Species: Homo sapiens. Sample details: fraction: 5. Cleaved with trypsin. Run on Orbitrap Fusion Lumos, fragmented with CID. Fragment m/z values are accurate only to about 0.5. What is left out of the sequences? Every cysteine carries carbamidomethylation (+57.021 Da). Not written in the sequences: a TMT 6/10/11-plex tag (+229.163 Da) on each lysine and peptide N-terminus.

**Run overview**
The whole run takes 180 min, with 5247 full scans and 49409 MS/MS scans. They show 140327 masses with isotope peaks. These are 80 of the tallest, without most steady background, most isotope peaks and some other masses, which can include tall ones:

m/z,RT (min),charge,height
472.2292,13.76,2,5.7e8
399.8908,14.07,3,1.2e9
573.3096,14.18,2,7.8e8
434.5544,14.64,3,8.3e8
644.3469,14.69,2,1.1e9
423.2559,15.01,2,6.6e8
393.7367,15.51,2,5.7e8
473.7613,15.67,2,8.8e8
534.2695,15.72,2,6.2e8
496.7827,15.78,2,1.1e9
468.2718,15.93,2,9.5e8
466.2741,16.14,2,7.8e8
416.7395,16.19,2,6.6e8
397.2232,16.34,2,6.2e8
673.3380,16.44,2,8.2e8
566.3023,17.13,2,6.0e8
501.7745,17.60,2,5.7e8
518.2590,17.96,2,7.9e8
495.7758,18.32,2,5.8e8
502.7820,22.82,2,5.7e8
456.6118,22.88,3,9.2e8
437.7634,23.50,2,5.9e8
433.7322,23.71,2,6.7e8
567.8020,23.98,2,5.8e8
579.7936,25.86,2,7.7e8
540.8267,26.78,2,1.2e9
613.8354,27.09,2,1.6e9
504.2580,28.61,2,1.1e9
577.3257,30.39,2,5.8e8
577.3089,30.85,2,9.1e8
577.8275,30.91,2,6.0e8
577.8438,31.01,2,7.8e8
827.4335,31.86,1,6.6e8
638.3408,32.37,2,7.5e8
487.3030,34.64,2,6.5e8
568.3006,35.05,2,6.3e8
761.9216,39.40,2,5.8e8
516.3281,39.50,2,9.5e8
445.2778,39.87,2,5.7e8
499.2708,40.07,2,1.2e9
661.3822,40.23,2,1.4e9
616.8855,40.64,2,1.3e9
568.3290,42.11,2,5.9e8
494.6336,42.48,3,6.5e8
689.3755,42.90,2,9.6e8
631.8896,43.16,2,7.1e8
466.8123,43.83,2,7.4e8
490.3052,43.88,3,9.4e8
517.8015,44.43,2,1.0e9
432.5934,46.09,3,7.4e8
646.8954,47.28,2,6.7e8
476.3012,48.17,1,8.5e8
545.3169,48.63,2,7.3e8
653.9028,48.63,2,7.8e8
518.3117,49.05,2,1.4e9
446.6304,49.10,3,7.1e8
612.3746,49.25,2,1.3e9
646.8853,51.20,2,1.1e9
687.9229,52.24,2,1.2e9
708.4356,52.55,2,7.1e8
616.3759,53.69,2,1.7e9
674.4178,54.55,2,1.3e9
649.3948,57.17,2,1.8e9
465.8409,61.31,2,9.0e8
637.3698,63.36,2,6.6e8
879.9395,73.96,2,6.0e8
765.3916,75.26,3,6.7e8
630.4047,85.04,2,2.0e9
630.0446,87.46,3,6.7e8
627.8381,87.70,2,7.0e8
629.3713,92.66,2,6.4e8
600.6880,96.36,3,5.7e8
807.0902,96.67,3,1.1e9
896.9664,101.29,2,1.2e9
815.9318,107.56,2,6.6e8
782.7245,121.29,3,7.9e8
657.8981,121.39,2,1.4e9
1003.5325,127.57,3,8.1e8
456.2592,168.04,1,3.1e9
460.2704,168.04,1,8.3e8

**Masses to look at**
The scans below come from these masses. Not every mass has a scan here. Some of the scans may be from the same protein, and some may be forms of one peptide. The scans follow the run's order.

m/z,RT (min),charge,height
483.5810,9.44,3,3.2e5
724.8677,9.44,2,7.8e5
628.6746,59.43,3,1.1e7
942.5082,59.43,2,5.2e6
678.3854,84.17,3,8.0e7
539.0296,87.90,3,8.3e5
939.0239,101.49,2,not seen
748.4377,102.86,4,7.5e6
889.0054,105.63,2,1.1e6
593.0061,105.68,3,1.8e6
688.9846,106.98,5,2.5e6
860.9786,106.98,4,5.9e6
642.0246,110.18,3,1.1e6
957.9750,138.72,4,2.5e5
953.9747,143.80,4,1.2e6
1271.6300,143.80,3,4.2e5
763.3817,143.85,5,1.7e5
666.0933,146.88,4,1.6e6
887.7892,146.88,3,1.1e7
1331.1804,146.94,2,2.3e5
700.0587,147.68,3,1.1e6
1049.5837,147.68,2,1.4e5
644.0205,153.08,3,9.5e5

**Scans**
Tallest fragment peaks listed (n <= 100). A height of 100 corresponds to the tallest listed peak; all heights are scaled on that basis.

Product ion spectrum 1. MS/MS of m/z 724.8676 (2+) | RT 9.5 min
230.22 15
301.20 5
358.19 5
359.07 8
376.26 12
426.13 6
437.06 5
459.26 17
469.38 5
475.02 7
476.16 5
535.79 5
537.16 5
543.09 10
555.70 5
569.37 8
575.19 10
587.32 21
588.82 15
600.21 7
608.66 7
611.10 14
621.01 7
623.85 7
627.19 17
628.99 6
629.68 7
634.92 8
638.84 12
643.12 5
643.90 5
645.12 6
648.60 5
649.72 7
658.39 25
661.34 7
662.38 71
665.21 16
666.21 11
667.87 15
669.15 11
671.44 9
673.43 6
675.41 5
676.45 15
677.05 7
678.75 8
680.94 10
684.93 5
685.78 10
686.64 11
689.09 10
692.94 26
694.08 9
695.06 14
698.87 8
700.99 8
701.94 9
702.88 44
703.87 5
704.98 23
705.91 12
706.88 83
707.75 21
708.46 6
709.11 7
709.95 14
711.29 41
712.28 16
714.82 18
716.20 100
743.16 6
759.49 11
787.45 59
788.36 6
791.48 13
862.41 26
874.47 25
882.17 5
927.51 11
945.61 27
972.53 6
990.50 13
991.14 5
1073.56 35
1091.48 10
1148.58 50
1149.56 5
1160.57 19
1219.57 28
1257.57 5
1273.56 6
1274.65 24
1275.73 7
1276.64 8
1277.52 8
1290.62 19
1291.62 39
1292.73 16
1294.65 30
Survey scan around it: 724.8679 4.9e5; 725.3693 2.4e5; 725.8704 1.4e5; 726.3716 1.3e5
Best hit: AGTQAESAQSNR
Reliability: 0.99
Annotated peaks:
mz,ion
301.20,b1
376.26,y3
459.26,b3
569.37,b4-H2O
575.19,y5 or y11^2
587.32,b4
658.39,b5
662.38,y6
716.20,p-H2O^2
759.49,a6
787.45,b6
788.36,b6 iso1
791.48,y7
862.41,y8
874.47,b7
927.51,b8-H2O
945.61,b8
972.53,y9-H2O
990.50,y9
1073.56,b9
1091.48,y10
1148.58,y11
1149.56,y11 iso1
1160.57,b10
1257.57,b11-NH3
1274.65,b11
1275.73,b11 iso1

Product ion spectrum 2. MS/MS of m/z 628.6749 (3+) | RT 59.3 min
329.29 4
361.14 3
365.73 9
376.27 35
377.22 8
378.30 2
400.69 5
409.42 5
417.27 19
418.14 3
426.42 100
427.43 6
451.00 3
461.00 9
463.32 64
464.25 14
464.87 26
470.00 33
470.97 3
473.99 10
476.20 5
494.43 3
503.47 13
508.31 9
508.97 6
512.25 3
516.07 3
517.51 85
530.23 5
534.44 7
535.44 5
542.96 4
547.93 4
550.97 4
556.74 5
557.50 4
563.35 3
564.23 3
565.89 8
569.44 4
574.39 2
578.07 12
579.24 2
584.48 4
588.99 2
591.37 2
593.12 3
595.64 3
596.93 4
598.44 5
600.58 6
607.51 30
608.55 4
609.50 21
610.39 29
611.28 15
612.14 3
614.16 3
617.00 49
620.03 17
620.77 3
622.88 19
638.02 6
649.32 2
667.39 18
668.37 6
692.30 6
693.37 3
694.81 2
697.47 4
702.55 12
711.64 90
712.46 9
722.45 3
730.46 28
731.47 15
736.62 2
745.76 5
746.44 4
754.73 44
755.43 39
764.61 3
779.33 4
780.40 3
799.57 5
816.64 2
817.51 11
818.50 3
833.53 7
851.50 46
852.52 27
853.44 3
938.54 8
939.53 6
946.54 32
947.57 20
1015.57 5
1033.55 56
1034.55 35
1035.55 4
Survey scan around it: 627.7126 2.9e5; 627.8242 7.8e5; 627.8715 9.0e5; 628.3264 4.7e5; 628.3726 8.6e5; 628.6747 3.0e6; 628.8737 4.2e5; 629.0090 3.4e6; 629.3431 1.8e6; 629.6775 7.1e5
Best hit: VTSGGVSESPSGFSK
Reliability: 0.99
Annotated peaks:
mz,ion
329.29,b1
365.73,b6^2
376.27,y1
377.22,y1 iso1
426.42,y6^2
461.00,y7-H2O^2
463.32,y2
464.25,y2 iso1
464.87,b8-H2O^2
470.00,y7^2
473.99,b8^2
508.31,b9-H2O^2
517.51,b9^2
565.89,b10^2
574.39,b4
578.07,y9^2
609.50,b11^2
610.39,y3
611.28,y3 iso1
622.88,p-H2O^3
667.39,y4
668.37,y4 iso1
702.55,b13-H2O^2 or a6
711.64,b13^2
730.46,b6
731.47,b6 iso1
754.73,b14^2
817.51,b7
818.50,b7 iso1
833.53,y6-H2O
851.50,y6
852.52,y6 iso1
938.54,y7
939.53,y7 iso1
946.54,b8
947.57,b8 iso1
1033.55,b9
1034.55,b9 iso1

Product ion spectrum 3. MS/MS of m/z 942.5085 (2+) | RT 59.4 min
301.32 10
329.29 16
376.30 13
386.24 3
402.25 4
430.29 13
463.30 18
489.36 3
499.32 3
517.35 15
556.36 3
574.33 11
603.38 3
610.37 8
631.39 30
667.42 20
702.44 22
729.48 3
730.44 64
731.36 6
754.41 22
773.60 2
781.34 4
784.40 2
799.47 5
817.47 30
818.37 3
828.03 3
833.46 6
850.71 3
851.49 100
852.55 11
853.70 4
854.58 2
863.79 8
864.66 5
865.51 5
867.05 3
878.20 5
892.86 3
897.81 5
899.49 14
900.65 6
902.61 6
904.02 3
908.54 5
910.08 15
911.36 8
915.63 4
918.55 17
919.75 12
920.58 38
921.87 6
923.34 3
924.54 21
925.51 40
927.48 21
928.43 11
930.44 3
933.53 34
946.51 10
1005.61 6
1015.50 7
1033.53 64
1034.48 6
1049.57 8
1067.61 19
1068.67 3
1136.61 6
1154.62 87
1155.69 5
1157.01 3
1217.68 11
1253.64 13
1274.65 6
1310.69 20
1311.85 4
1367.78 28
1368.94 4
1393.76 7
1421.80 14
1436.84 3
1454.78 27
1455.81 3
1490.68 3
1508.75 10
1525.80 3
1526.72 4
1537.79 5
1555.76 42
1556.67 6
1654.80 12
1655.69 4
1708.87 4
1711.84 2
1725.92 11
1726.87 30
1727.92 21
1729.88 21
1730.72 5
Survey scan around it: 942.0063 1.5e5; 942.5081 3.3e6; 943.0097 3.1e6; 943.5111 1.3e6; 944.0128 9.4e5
The same neutral mass as scan 2, at another charge and at about the same time. Shared peaks include scan 2's b7, b8, b9, y1, y2, y3, y4 and y6.
Best hit: VTSGGVSESPSGFSK
Reliability: 0.99
Annotated peaks:
mz,ion
301.32,a1
329.29,b1
376.30,y1
402.25,a2
430.29,b2
463.30,y2
489.36,a3
499.32,b3-H2O
517.35,b3
556.36,b4-H2O
574.33,b4
603.38,a5
610.37,y3
631.39,b5
667.42,y4
702.44,a6
730.44,b6
731.36,b6 iso1
754.41,y5
799.47,b7-H2O
817.47,b7
818.37,b7 iso1
833.46,y6-H2O
851.49,y6
852.55,y6 iso1
918.55,a8
933.53,p-H2O^2
946.51,b8
1005.61,a9
1015.50,b9-H2O
1033.53,b9
1034.48,b9 iso1
1049.57,y8-H2O
1067.61,y8
1068.67,y8 iso1
1136.61,y9-H2O
1154.62,y9
1155.69,y9 iso1
1217.68,b11
1253.64,y10
1274.65,b12
1310.69,y11
1311.85,y11 iso1
1367.78,y12
1368.94,y12 iso1
1393.76,a13
1421.80,b13
1454.78,y13
1455.81,y13 iso1
1490.68,b14-H2O
1508.75,b14
1537.79,y14-H2O
1555.76,y14
1556.67,y14 iso1

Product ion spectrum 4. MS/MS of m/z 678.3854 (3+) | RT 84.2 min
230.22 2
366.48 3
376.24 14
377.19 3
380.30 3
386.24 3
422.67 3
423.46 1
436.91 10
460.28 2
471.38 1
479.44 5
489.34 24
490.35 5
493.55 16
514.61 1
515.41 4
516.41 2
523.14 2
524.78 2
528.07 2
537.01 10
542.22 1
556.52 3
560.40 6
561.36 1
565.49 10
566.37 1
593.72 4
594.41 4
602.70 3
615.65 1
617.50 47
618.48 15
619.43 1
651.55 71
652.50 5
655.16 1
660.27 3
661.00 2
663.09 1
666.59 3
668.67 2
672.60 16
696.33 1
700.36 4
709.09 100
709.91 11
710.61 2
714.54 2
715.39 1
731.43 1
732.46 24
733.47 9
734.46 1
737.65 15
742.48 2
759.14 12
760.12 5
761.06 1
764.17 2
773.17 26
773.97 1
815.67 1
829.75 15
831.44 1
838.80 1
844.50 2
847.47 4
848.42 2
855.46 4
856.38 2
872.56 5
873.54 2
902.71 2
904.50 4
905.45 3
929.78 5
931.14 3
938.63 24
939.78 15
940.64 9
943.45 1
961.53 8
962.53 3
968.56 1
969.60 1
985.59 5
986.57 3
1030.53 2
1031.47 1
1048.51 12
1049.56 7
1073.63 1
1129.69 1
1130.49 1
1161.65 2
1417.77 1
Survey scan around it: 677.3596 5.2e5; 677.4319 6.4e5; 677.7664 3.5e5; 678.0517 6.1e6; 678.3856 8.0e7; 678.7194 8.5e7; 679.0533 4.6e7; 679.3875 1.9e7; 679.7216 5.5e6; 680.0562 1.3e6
Best hit: REPFLLSGGDDGALK
Reliability: 0.99
Annotated peaks:
mz,ion
376.24,y1
377.19,y1 iso1
380.30,b4^2
386.24,b1
436.91,b5^2
489.34,y2
490.35,y2 iso1
493.55,b6^2
515.41,b2
516.41,b2 iso1
537.01,b7^2
556.52,b8-H2O^2
560.40,y3
561.36,y3 iso1
565.49,b8^2
617.50,y4
618.48,y4 iso1
651.55,b10^2
672.60,p-H2O^3
709.09,b11^2
732.46,y5
733.47,y5 iso1
737.65,b12^2
773.17,b13^2
829.75,b14^2
847.47,y6
848.42,y6 iso1
855.46,b5-NH3
856.38,b5-NH3 iso1
872.56,b5
873.54,b5 iso1
904.50,y7
905.45,y7 iso1
961.53,y8
962.53,y8 iso1
985.59,b6
986.57,b6 iso1
1048.51,y9
1049.56,y9 iso1
1129.69,b8
1161.65,y10

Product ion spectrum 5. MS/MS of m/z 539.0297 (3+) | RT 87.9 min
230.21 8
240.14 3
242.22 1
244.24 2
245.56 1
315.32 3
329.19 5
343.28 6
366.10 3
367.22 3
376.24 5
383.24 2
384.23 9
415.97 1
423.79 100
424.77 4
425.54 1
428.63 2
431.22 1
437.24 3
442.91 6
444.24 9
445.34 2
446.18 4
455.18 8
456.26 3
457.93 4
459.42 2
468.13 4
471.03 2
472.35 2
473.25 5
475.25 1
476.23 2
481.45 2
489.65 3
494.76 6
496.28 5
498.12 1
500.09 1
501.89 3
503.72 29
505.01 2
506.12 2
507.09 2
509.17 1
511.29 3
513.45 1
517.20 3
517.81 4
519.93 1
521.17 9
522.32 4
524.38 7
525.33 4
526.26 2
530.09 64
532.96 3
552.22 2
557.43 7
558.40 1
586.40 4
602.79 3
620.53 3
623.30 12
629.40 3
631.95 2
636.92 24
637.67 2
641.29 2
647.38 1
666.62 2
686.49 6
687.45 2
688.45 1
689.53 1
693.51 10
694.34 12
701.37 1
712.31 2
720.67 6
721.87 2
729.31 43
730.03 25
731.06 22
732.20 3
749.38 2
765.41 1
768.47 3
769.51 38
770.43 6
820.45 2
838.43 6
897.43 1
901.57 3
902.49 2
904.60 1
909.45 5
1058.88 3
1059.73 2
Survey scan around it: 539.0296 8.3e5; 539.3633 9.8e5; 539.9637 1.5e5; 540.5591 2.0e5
Best hit: ITIPDIKK
Reliability: 0.99
Annotated peaks:
mz,ion
343.28,b1
423.79,y3^2
444.24,b2
445.34,b2 iso1
481.45,y4^2
521.17,y5-H2O^2
530.09,y5^2
557.43,b3
558.40,b3 iso1
586.40,y6^2
620.53,b7^2
636.92,y7^2
769.51,b5
770.43,b5 iso1

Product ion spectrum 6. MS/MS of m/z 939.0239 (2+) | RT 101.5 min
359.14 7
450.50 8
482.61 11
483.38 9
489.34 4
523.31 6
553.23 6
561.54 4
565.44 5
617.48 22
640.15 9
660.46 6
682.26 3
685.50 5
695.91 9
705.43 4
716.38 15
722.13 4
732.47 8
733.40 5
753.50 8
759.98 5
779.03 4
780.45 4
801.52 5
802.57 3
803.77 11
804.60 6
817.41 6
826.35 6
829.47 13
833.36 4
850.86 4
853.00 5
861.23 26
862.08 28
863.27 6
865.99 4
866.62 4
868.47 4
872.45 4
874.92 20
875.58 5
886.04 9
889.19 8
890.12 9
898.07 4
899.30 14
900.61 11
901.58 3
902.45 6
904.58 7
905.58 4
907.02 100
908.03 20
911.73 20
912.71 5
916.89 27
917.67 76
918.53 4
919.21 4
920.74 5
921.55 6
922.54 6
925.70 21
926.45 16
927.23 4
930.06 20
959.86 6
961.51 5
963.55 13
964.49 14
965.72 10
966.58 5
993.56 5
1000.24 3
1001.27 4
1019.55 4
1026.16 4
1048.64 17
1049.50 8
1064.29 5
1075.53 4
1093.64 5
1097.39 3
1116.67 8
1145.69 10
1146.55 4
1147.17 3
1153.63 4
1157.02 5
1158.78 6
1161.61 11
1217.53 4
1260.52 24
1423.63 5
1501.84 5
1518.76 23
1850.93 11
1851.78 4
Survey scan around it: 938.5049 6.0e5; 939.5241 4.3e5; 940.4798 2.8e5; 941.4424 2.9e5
Compared with scan 4, the neutral mass is about 156.10 Da lighter. The peaks in common include scan 4's y2, y4, y5, y7, y8, y9 and y10. Moved by the same mass: that scan's b5 to 716.38 (b4 here), b6 to 829.47 (b5 here).
Best hit: EPFLLSGGDDGALK
Reliability: 0.99
Annotated peaks:
mz,ion
489.34,y2
617.48,y4
716.38,b4
732.47,y5
759.98,y13^2
801.52,a5
829.47,b5
904.58,y7
905.58,y7 iso1
930.06,p-H2O^2
961.51,y8
1048.64,y9
1049.50,y9 iso1
1145.69,b9
1146.55,b9 iso1
1161.61,y10
1260.52,b10
1518.76,y13

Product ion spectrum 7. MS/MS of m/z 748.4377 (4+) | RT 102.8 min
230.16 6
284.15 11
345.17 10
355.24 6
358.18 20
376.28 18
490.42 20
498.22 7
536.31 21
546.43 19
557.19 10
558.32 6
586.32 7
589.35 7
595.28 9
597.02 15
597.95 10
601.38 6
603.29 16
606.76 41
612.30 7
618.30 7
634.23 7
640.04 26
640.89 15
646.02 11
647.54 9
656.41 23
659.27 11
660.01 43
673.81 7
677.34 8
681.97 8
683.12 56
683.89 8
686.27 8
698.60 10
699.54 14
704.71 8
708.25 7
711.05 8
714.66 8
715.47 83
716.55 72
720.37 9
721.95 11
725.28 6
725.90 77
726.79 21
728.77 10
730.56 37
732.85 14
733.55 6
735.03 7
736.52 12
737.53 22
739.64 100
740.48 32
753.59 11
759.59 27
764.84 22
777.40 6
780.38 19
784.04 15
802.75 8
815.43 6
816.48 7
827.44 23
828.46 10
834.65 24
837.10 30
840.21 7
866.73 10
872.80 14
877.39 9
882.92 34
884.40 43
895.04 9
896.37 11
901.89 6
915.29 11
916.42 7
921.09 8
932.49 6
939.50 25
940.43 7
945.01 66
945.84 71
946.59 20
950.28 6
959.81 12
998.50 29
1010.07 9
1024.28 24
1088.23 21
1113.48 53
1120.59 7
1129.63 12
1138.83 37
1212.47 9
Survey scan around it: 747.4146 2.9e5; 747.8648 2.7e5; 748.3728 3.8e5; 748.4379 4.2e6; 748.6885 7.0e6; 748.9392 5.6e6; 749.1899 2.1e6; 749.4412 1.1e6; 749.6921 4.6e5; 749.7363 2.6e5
Best hit: no reliable match

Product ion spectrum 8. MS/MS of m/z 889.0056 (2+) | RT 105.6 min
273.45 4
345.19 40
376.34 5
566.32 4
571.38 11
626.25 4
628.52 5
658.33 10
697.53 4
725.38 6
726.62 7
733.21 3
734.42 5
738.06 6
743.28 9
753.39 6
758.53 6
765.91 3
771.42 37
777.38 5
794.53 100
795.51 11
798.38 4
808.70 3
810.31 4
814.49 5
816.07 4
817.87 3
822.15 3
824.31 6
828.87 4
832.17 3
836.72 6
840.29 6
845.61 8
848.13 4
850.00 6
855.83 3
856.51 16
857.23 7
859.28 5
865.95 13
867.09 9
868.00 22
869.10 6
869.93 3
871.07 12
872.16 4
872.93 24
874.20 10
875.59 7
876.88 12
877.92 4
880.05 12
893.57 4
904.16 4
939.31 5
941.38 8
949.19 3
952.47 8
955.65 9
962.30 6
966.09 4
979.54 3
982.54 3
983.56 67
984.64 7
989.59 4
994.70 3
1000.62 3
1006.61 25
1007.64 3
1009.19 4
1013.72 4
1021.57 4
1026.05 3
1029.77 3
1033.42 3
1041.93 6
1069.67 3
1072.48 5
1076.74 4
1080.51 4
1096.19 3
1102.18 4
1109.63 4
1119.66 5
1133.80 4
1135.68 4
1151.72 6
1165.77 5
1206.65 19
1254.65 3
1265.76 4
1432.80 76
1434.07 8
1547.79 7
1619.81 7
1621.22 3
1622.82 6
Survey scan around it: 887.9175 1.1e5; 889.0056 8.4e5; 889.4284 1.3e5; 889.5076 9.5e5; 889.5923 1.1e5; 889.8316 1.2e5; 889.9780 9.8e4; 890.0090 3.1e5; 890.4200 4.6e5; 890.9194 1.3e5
Best hit: DPESLLVPAPLSGPR
Reliability: 0.99
Annotated peaks:
mz,ion
345.19,b1
571.38,b3
658.33,b4
743.28,a5
753.39,b5-H2O
771.42,b5
777.38,y8-NH3
794.53,y8
795.51,y8 iso1
856.51,a6
875.59,y9-H2O
880.05,p-H2O^2
893.57,y9
955.65,a7
983.56,b7
984.64,b7 iso1
989.59,y10-NH3
1006.61,y10
1007.64,y10 iso1
1119.66,y11
1151.72,b9
1206.65,y12
1432.80,y14

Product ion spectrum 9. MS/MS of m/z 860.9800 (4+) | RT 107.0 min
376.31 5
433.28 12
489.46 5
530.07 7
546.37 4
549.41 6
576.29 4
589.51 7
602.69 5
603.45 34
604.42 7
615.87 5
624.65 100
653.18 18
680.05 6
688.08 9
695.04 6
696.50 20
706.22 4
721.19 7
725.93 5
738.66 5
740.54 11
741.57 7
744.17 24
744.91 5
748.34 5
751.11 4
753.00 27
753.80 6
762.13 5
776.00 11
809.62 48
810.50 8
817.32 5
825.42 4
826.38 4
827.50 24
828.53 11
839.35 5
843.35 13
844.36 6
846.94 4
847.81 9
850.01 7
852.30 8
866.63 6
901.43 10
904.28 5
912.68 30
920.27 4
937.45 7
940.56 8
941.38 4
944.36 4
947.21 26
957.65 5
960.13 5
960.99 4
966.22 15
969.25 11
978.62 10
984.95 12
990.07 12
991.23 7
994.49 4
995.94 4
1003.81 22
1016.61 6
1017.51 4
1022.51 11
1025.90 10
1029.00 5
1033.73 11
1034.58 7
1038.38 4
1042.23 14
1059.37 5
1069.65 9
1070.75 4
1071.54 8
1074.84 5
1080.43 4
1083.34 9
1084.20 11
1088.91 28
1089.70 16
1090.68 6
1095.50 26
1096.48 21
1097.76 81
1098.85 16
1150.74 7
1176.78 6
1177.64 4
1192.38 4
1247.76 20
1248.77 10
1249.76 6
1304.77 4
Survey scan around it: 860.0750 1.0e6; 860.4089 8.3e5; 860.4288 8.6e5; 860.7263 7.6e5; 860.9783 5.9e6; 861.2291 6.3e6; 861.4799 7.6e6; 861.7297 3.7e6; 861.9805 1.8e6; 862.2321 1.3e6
Best hit: NNKNEFVSLINCSSQPPLISHGIGK
Reliability: 0.99
Annotated peaks:
mz,ion
376.31,y1
433.28,y2
546.37,y3
603.45,y4
604.42,y4 iso1
624.65,y10^2
653.18,b7^2
696.50,b8^2
740.54,y5
753.00,b9^2
809.62,b10^2
827.50,y6
828.53,y6 iso1
912.68,y15^2
940.56,y7
941.38,y7 iso1
966.22,b22^3
969.25,y16^2
990.07,b13^2
1003.81,b23^3
1025.90,y17^2
1033.73,b14^2
1097.76,b15^2
1150.74,y9
1247.76,y10
1248.77,y10 iso1
1304.77,b7

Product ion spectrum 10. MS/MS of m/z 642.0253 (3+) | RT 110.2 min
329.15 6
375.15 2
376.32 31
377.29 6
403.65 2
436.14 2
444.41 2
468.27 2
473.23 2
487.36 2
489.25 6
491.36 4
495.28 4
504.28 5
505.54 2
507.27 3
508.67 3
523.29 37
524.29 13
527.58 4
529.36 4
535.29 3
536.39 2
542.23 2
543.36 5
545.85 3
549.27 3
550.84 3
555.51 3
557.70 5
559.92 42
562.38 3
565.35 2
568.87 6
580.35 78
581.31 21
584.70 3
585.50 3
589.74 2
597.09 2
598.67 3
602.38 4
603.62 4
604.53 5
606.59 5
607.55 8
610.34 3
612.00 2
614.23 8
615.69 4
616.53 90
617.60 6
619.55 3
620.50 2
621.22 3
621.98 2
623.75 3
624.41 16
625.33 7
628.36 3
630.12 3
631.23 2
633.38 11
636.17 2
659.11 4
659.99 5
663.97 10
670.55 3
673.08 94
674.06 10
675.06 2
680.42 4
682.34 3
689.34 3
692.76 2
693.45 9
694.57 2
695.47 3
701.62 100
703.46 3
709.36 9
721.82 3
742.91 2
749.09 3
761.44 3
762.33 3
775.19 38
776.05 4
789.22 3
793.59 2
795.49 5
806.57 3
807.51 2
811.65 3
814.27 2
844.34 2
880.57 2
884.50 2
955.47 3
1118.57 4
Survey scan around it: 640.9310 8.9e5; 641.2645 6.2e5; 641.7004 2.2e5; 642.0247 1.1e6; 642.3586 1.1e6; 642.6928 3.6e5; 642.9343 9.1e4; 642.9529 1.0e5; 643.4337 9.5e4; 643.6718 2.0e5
Best hit: NAAENM[Oxidation]LEILGFK
Reliability: 0.99
Annotated peaks:
mz,ion
376.32,y1
377.29,y1 iso1
523.29,y2
524.29,y2 iso1
559.92,b8^2
580.35,y3
581.31,y3 iso1
616.53,b9^2
663.97,b10-H2O^2
673.08,b10^2
693.45,y4
694.57,y4 iso1
701.62,b11^2
775.19,b12^2
806.57,y5
1118.57,b8

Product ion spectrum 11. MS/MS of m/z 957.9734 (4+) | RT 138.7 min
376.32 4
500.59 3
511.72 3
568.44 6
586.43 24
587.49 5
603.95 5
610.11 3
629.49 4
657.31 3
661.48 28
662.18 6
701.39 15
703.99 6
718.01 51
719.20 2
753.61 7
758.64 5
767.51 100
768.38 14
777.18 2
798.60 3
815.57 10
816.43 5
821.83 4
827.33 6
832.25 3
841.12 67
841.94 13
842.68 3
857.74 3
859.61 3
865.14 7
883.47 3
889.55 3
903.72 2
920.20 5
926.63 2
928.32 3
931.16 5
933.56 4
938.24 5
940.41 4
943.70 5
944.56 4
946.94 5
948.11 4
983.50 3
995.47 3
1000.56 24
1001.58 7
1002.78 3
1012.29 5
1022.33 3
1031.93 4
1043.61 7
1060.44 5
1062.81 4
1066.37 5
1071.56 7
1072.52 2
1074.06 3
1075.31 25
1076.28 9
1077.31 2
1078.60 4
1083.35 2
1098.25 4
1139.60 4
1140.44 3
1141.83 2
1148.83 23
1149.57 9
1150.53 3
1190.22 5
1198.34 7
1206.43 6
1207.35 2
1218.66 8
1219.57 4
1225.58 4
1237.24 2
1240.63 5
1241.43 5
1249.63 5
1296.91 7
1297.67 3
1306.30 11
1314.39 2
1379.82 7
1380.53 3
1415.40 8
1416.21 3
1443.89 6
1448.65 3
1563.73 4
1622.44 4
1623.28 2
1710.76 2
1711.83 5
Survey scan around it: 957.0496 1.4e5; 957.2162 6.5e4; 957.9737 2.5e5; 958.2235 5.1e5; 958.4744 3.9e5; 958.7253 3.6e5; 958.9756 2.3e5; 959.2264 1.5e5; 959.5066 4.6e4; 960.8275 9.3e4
Best hit: M[Oxidation]YHDDDLADLVFPSSATADTSIFAGQNDPLK
Reliability: 0.99
Annotated peaks:
mz,ion
376.32,y1
586.43,y3
587.49,y3 iso1
661.48,b9^2
701.39,y4
718.01,b10^2
767.51,b11^2
815.57,y5
816.43,y5 iso1
841.12,b12^2
1000.56,y7
1001.58,y7 iso1
1022.33,b6
1071.56,y8
1072.52,y8 iso1
1075.31,y19^2
1148.83,y20^2
1206.43,b8
1207.35,b8 iso1
1218.66,y9
1219.57,y9 iso1
1249.63,b21^2
1306.30,b22^2
1415.40,b24^2

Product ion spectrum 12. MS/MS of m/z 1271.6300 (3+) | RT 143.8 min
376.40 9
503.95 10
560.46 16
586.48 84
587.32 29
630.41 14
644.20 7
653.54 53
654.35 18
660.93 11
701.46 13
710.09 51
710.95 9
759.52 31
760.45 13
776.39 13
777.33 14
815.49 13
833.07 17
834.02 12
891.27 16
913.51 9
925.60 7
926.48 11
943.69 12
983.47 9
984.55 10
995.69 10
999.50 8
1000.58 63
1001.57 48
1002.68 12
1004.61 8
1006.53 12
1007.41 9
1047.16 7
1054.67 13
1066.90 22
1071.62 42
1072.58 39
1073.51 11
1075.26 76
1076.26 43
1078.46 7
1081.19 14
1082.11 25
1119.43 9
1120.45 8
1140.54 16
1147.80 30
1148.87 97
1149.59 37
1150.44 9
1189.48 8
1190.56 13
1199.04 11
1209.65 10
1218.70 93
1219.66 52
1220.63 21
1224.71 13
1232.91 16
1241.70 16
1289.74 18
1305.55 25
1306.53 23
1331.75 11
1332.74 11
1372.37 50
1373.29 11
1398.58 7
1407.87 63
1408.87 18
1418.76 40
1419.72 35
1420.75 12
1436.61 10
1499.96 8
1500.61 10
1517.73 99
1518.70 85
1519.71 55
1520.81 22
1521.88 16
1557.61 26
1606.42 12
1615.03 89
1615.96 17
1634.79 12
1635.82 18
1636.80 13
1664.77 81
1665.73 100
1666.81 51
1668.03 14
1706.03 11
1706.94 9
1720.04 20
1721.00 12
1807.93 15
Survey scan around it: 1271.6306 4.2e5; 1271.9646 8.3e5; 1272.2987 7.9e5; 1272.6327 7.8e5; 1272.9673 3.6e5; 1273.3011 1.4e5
Against scan 11, this peptide measures about 16.00 Da lighter. The peaks in common include that scan's y3, y4, y5, y7, y8, y9, y19^2 and y20^2. Shifted by that mass, divided by the ion's charge: that scan's b6 to 1006.53, b8 to 1190.56, b9^2 to 653.54, b11^2 to 759.52, b12^2 to 833.07.
Best hit: MYHDDDLADLVFPSSATADTSIFAGQNDPLK
Reliability: 0.99
Annotated peaks:
mz,ion
376.40,y1
503.95,b6^2
560.46,b7^2
586.48,y3
587.32,y3 iso1
653.54,b9^2
701.46,y4
710.09,y11^2 or b10^2
759.52,b11^2
776.39,b4
815.49,y5
833.07,b12^2
891.27,b5
925.60,y6-H2O
926.48,y6-NH3
943.69,y6
983.47,y17^2 or y7-NH3
1000.58,y7
1001.57,y7 iso1
1006.53,b6
1007.41,b6 iso1
1054.67,b17^2
1071.62,y8
1075.26,y19^2
1081.19,b18-H2O^2
1119.43,b7
1120.45,b7 iso1
1147.80,b19^2
1148.87,y20^2
1190.56,b8
1218.70,y9
1219.66,y9 iso1
1241.70,b21^2
1305.55,b9
1306.53,b9 iso1
1331.75,y10
1332.74,y10 iso1
1418.76,y11
1419.72,y11 iso1
1499.96,b26^2
1517.73,b11
1518.70,b11 iso1
1634.79,y13
1664.77,b12
1665.73,b12 iso1
1706.03,y14
1706.94,y14 iso1

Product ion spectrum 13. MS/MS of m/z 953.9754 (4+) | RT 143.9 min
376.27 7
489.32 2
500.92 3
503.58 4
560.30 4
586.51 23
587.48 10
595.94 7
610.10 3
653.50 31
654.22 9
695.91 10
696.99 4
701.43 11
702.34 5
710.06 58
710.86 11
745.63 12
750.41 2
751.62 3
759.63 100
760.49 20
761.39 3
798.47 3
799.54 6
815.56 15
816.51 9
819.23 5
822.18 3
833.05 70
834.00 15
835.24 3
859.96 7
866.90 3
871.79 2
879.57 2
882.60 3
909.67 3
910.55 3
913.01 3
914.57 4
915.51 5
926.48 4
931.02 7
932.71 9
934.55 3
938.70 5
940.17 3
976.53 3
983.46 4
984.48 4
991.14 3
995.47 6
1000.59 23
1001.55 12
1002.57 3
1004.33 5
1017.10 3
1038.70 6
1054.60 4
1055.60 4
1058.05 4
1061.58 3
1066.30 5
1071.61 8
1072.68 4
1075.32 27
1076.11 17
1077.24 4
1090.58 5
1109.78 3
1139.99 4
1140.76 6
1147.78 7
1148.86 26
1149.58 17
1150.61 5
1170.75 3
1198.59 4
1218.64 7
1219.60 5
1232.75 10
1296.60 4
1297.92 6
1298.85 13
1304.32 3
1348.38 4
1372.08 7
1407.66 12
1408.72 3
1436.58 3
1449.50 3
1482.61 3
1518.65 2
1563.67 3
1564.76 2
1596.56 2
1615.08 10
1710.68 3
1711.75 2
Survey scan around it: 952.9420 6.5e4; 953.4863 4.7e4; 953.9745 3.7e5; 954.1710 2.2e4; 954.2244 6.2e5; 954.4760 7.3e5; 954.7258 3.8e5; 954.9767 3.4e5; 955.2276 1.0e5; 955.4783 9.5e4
The same neutral mass as scan 12, in a different charge state and at about the same time. The peaks in common include scan 12's y3, y4, y5, y7, y8, y9, y19^2 and y20^2.
Best hit: MYHDDDLADLVFPSSATADTSIFAGQNDPLK
Reliability: 0.99
Annotated peaks:
mz,ion
376.27,y1
489.32,y2
586.51,y3
587.48,y3 iso1
653.50,b9^2
701.43,y4
702.34,y4 iso1
710.06,b10^2 or y11^2
759.63,b11^2
815.56,y5
816.51,y5 iso1
833.05,b12^2
1000.59,y7
1001.55,y7 iso1
1071.61,y8
1072.68,y8 iso1
1075.32,y19^2
1147.78,b19^2
1148.86,y20^2
1218.64,y9
1219.60,y9 iso1
1232.75,b21-H2O^2
1407.66,b24^2

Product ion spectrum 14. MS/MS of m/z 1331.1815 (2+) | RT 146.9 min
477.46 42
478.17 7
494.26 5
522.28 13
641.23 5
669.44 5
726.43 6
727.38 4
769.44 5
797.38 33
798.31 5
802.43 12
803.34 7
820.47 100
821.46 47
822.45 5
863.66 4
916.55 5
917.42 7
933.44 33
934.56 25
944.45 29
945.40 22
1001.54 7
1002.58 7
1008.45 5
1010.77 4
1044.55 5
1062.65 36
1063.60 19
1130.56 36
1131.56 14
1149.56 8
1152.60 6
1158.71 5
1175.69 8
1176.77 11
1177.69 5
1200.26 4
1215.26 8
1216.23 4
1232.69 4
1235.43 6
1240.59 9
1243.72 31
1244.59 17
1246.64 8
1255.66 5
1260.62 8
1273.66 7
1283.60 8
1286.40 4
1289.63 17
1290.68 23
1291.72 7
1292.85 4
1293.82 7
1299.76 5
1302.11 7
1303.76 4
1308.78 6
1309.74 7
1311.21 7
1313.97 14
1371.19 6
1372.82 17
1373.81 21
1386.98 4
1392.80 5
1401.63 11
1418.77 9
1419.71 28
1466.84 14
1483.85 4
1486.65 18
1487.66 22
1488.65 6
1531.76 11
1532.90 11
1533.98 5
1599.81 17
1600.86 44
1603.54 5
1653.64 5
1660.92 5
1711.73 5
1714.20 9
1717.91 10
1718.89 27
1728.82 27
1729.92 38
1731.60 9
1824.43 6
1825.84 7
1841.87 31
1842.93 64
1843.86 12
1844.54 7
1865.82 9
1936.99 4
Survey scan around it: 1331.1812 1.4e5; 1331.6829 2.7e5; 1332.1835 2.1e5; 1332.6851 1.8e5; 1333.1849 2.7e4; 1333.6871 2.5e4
Best hit: EYFGAFGEIENIELPMDTK
Reliability: 0.99
Annotated peaks:
mz,ion
477.46,y2
494.26,a2
522.28,b2
641.23,a3
669.44,b3
726.43,b4
769.44,a5
797.38,b5
798.31,b5 iso1
802.43,y5-H2O
820.47,y5
821.46,y5 iso1
933.44,y6
944.45,b6
945.40,b6 iso1
1001.54,b7
1044.55,y7-H2O
1062.65,y7
1063.60,y7 iso1
1130.56,b8
1131.56,b8 iso1
1158.71,y8-NH3
1175.69,y8
1243.72,b9
1244.59,b9 iso1
1289.63,y9
1372.82,b10
1401.63,y10-NH3
1418.77,y10
1486.65,b11
1531.76,y11
1532.90,y11 iso1
1599.81,b12
1660.92,y12
1711.73,b13-NH3
1717.91,y13
1728.82,b13
1841.87,b14

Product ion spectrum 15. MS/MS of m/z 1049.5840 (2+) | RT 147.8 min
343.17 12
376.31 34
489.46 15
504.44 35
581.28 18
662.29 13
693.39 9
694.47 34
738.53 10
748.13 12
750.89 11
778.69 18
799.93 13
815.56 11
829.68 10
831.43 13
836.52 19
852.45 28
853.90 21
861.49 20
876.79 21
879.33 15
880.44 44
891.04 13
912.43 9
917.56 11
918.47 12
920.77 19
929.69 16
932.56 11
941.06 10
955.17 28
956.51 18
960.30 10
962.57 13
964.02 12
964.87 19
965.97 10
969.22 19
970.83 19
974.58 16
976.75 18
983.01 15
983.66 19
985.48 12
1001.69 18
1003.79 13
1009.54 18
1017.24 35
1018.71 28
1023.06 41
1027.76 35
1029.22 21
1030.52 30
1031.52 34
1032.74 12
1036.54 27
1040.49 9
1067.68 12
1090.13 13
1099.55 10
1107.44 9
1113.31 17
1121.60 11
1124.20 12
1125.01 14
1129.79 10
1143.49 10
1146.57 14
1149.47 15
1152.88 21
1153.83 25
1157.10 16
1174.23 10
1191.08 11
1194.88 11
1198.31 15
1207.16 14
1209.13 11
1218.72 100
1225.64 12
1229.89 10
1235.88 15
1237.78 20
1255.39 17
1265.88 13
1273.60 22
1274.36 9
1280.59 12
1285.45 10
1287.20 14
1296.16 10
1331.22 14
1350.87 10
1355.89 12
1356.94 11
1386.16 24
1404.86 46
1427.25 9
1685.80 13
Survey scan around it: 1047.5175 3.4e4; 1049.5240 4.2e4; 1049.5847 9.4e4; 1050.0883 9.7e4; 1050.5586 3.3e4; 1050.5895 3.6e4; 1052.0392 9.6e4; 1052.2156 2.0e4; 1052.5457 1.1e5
Best hit: TYSLWPFLLEDQK
Reliability: 0.99
Annotated peaks:
mz,ion
376.31,y1
504.44,y2
581.28,b3
694.47,b4
852.45,a5
861.49,y5
880.44,b5
974.58,y6
1121.60,y7
1218.72,y8
1237.78,b8
1350.87,b9
1404.86,y9

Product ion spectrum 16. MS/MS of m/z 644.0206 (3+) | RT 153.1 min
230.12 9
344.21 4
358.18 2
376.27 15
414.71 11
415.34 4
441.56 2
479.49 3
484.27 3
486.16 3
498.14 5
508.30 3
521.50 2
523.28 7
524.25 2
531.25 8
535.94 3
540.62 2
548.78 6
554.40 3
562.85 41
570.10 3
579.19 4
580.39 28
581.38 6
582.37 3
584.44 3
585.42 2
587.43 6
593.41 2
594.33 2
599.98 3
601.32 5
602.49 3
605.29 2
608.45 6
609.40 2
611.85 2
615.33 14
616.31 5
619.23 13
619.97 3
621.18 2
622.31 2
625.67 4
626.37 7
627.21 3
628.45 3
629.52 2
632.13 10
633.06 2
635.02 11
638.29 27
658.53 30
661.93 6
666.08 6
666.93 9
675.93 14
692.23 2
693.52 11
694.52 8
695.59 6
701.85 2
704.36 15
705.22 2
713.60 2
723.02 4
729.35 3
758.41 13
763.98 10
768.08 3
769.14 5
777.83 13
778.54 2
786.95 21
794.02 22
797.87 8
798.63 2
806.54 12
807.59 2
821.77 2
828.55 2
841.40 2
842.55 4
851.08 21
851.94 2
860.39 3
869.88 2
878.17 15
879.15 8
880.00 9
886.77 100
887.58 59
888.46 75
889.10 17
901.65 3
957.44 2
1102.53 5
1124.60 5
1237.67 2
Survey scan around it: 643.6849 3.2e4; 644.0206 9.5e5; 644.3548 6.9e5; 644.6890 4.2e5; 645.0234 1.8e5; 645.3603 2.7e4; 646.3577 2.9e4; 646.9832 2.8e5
Relative to scan 10, this peptide measures about 5.99 Da heavier. Shared peaks include scan 10's y1, y2, y3, y4 and y5. Moved by the same mass, divided by the ion's charge: that scan's b8 to 1124.60, b8^2 to 562.85, b9^2 to 619.23, b10^2 to 675.93, b11^2 to 704.36.
Best hit: NAAENMLEILGFK + a sodium ion in place of a proton (+21.982 Da) (site open)
Reliability: 0.90
Annotated peaks:
mz,ion
344.21,b1
376.27,y1
415.34,b2
523.28,y2
524.25,y2 iso1
535.94,y7^2
562.85,b8^2
580.39,y3
581.38,y3 iso1
601.32,y8^2
615.33,b4
616.31,b4 iso1
619.23,b9^2
638.29,p-H2O^3
658.53,y9^2
666.93,b10-H2O^2
675.93,b10^2
693.52,y4
704.36,b11^2
723.02,y10^2
729.35,b5
758.41,y11^2
777.83,b12^2
794.02,y12^2
806.54,y5
807.59,y5 iso1
860.39,b6
1124.60,b8
1237.67,b9

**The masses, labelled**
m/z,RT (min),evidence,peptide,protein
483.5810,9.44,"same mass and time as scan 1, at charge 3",AGTQAESAQSNR,GRWD1
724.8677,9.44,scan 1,AGTQAESAQSNR,GRWD1
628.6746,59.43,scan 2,VTSGGVSESPSGFSK,CHEK1
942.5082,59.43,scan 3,VTSGGVSESPSGFSK,CHEK1
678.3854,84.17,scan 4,REPFLLSGGDDGALK,GRWD1
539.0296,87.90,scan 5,ITIPDIKK,CHEK1
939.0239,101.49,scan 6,EPFLLSGGDDGALK,GRWD1
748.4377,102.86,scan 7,unknown,-
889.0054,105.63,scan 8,DPESLLVPAPLSGPR,SMG8
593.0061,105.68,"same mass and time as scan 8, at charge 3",DPESLLVPAPLSGPR,SMG8
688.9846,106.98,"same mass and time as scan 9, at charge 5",NNKNEFVSLINCSSQPPLISHGIGK,STAU1
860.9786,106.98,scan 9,NNKNEFVSLINCSSQPPLISHGIGK,STAU1
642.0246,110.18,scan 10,NAAENM[Oxidation]LEILGFK,STAU1
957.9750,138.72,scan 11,M[Oxidation]YHDDDLADLVFPSSATADTSIFAGQNDPLK,MAP4
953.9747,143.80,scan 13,MYHDDDLADLVFPSSATADTSIFAGQNDPLK,MAP4
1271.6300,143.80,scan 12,MYHDDDLADLVFPSSATADTSIFAGQNDPLK,MAP4
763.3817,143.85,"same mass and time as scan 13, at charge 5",MYHDDDLADLVFPSSATADTSIFAGQNDPLK,MAP4
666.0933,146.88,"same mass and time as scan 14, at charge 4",EYFGAFGEIENIELPMDTK,HNRNPDL
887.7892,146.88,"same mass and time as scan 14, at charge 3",EYFGAFGEIENIELPMDTK,HNRNPDL
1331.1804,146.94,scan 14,EYFGAFGEIENIELPMDTK,HNRNPDL
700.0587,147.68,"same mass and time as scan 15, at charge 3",TYSLWPFLLEDQK,MTMR6
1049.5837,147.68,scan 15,TYSLWPFLLEDQK,MTMR6
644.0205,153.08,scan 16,"NAAENMLEILGFK and a sodium ion in place of a proton (+21.982 Da), position not fixed by the fragments",STAU1

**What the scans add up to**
- Scans 1, 4 and 6: 3 peptides of Glutamate-rich WD repeat-containing protein 1 (GRWD1, Q9BQ67). These scans cover residues 91-102 and 319-333 of its 446 residues.
- Scans 2, 3 and 5: 2 peptides of Serine/threonine-protein kinase Chk1 (CHEK1, O14757). These scans cover residues 254-261 and 278-292 of its 476 residues.
- Scans 9, 10 and 16: 2 peptides of Double-stranded RNA-binding protein Staufen homolog 1 (STAU1, O95793). These scans cover residues 343-355 and 512-536 of its 577 residues.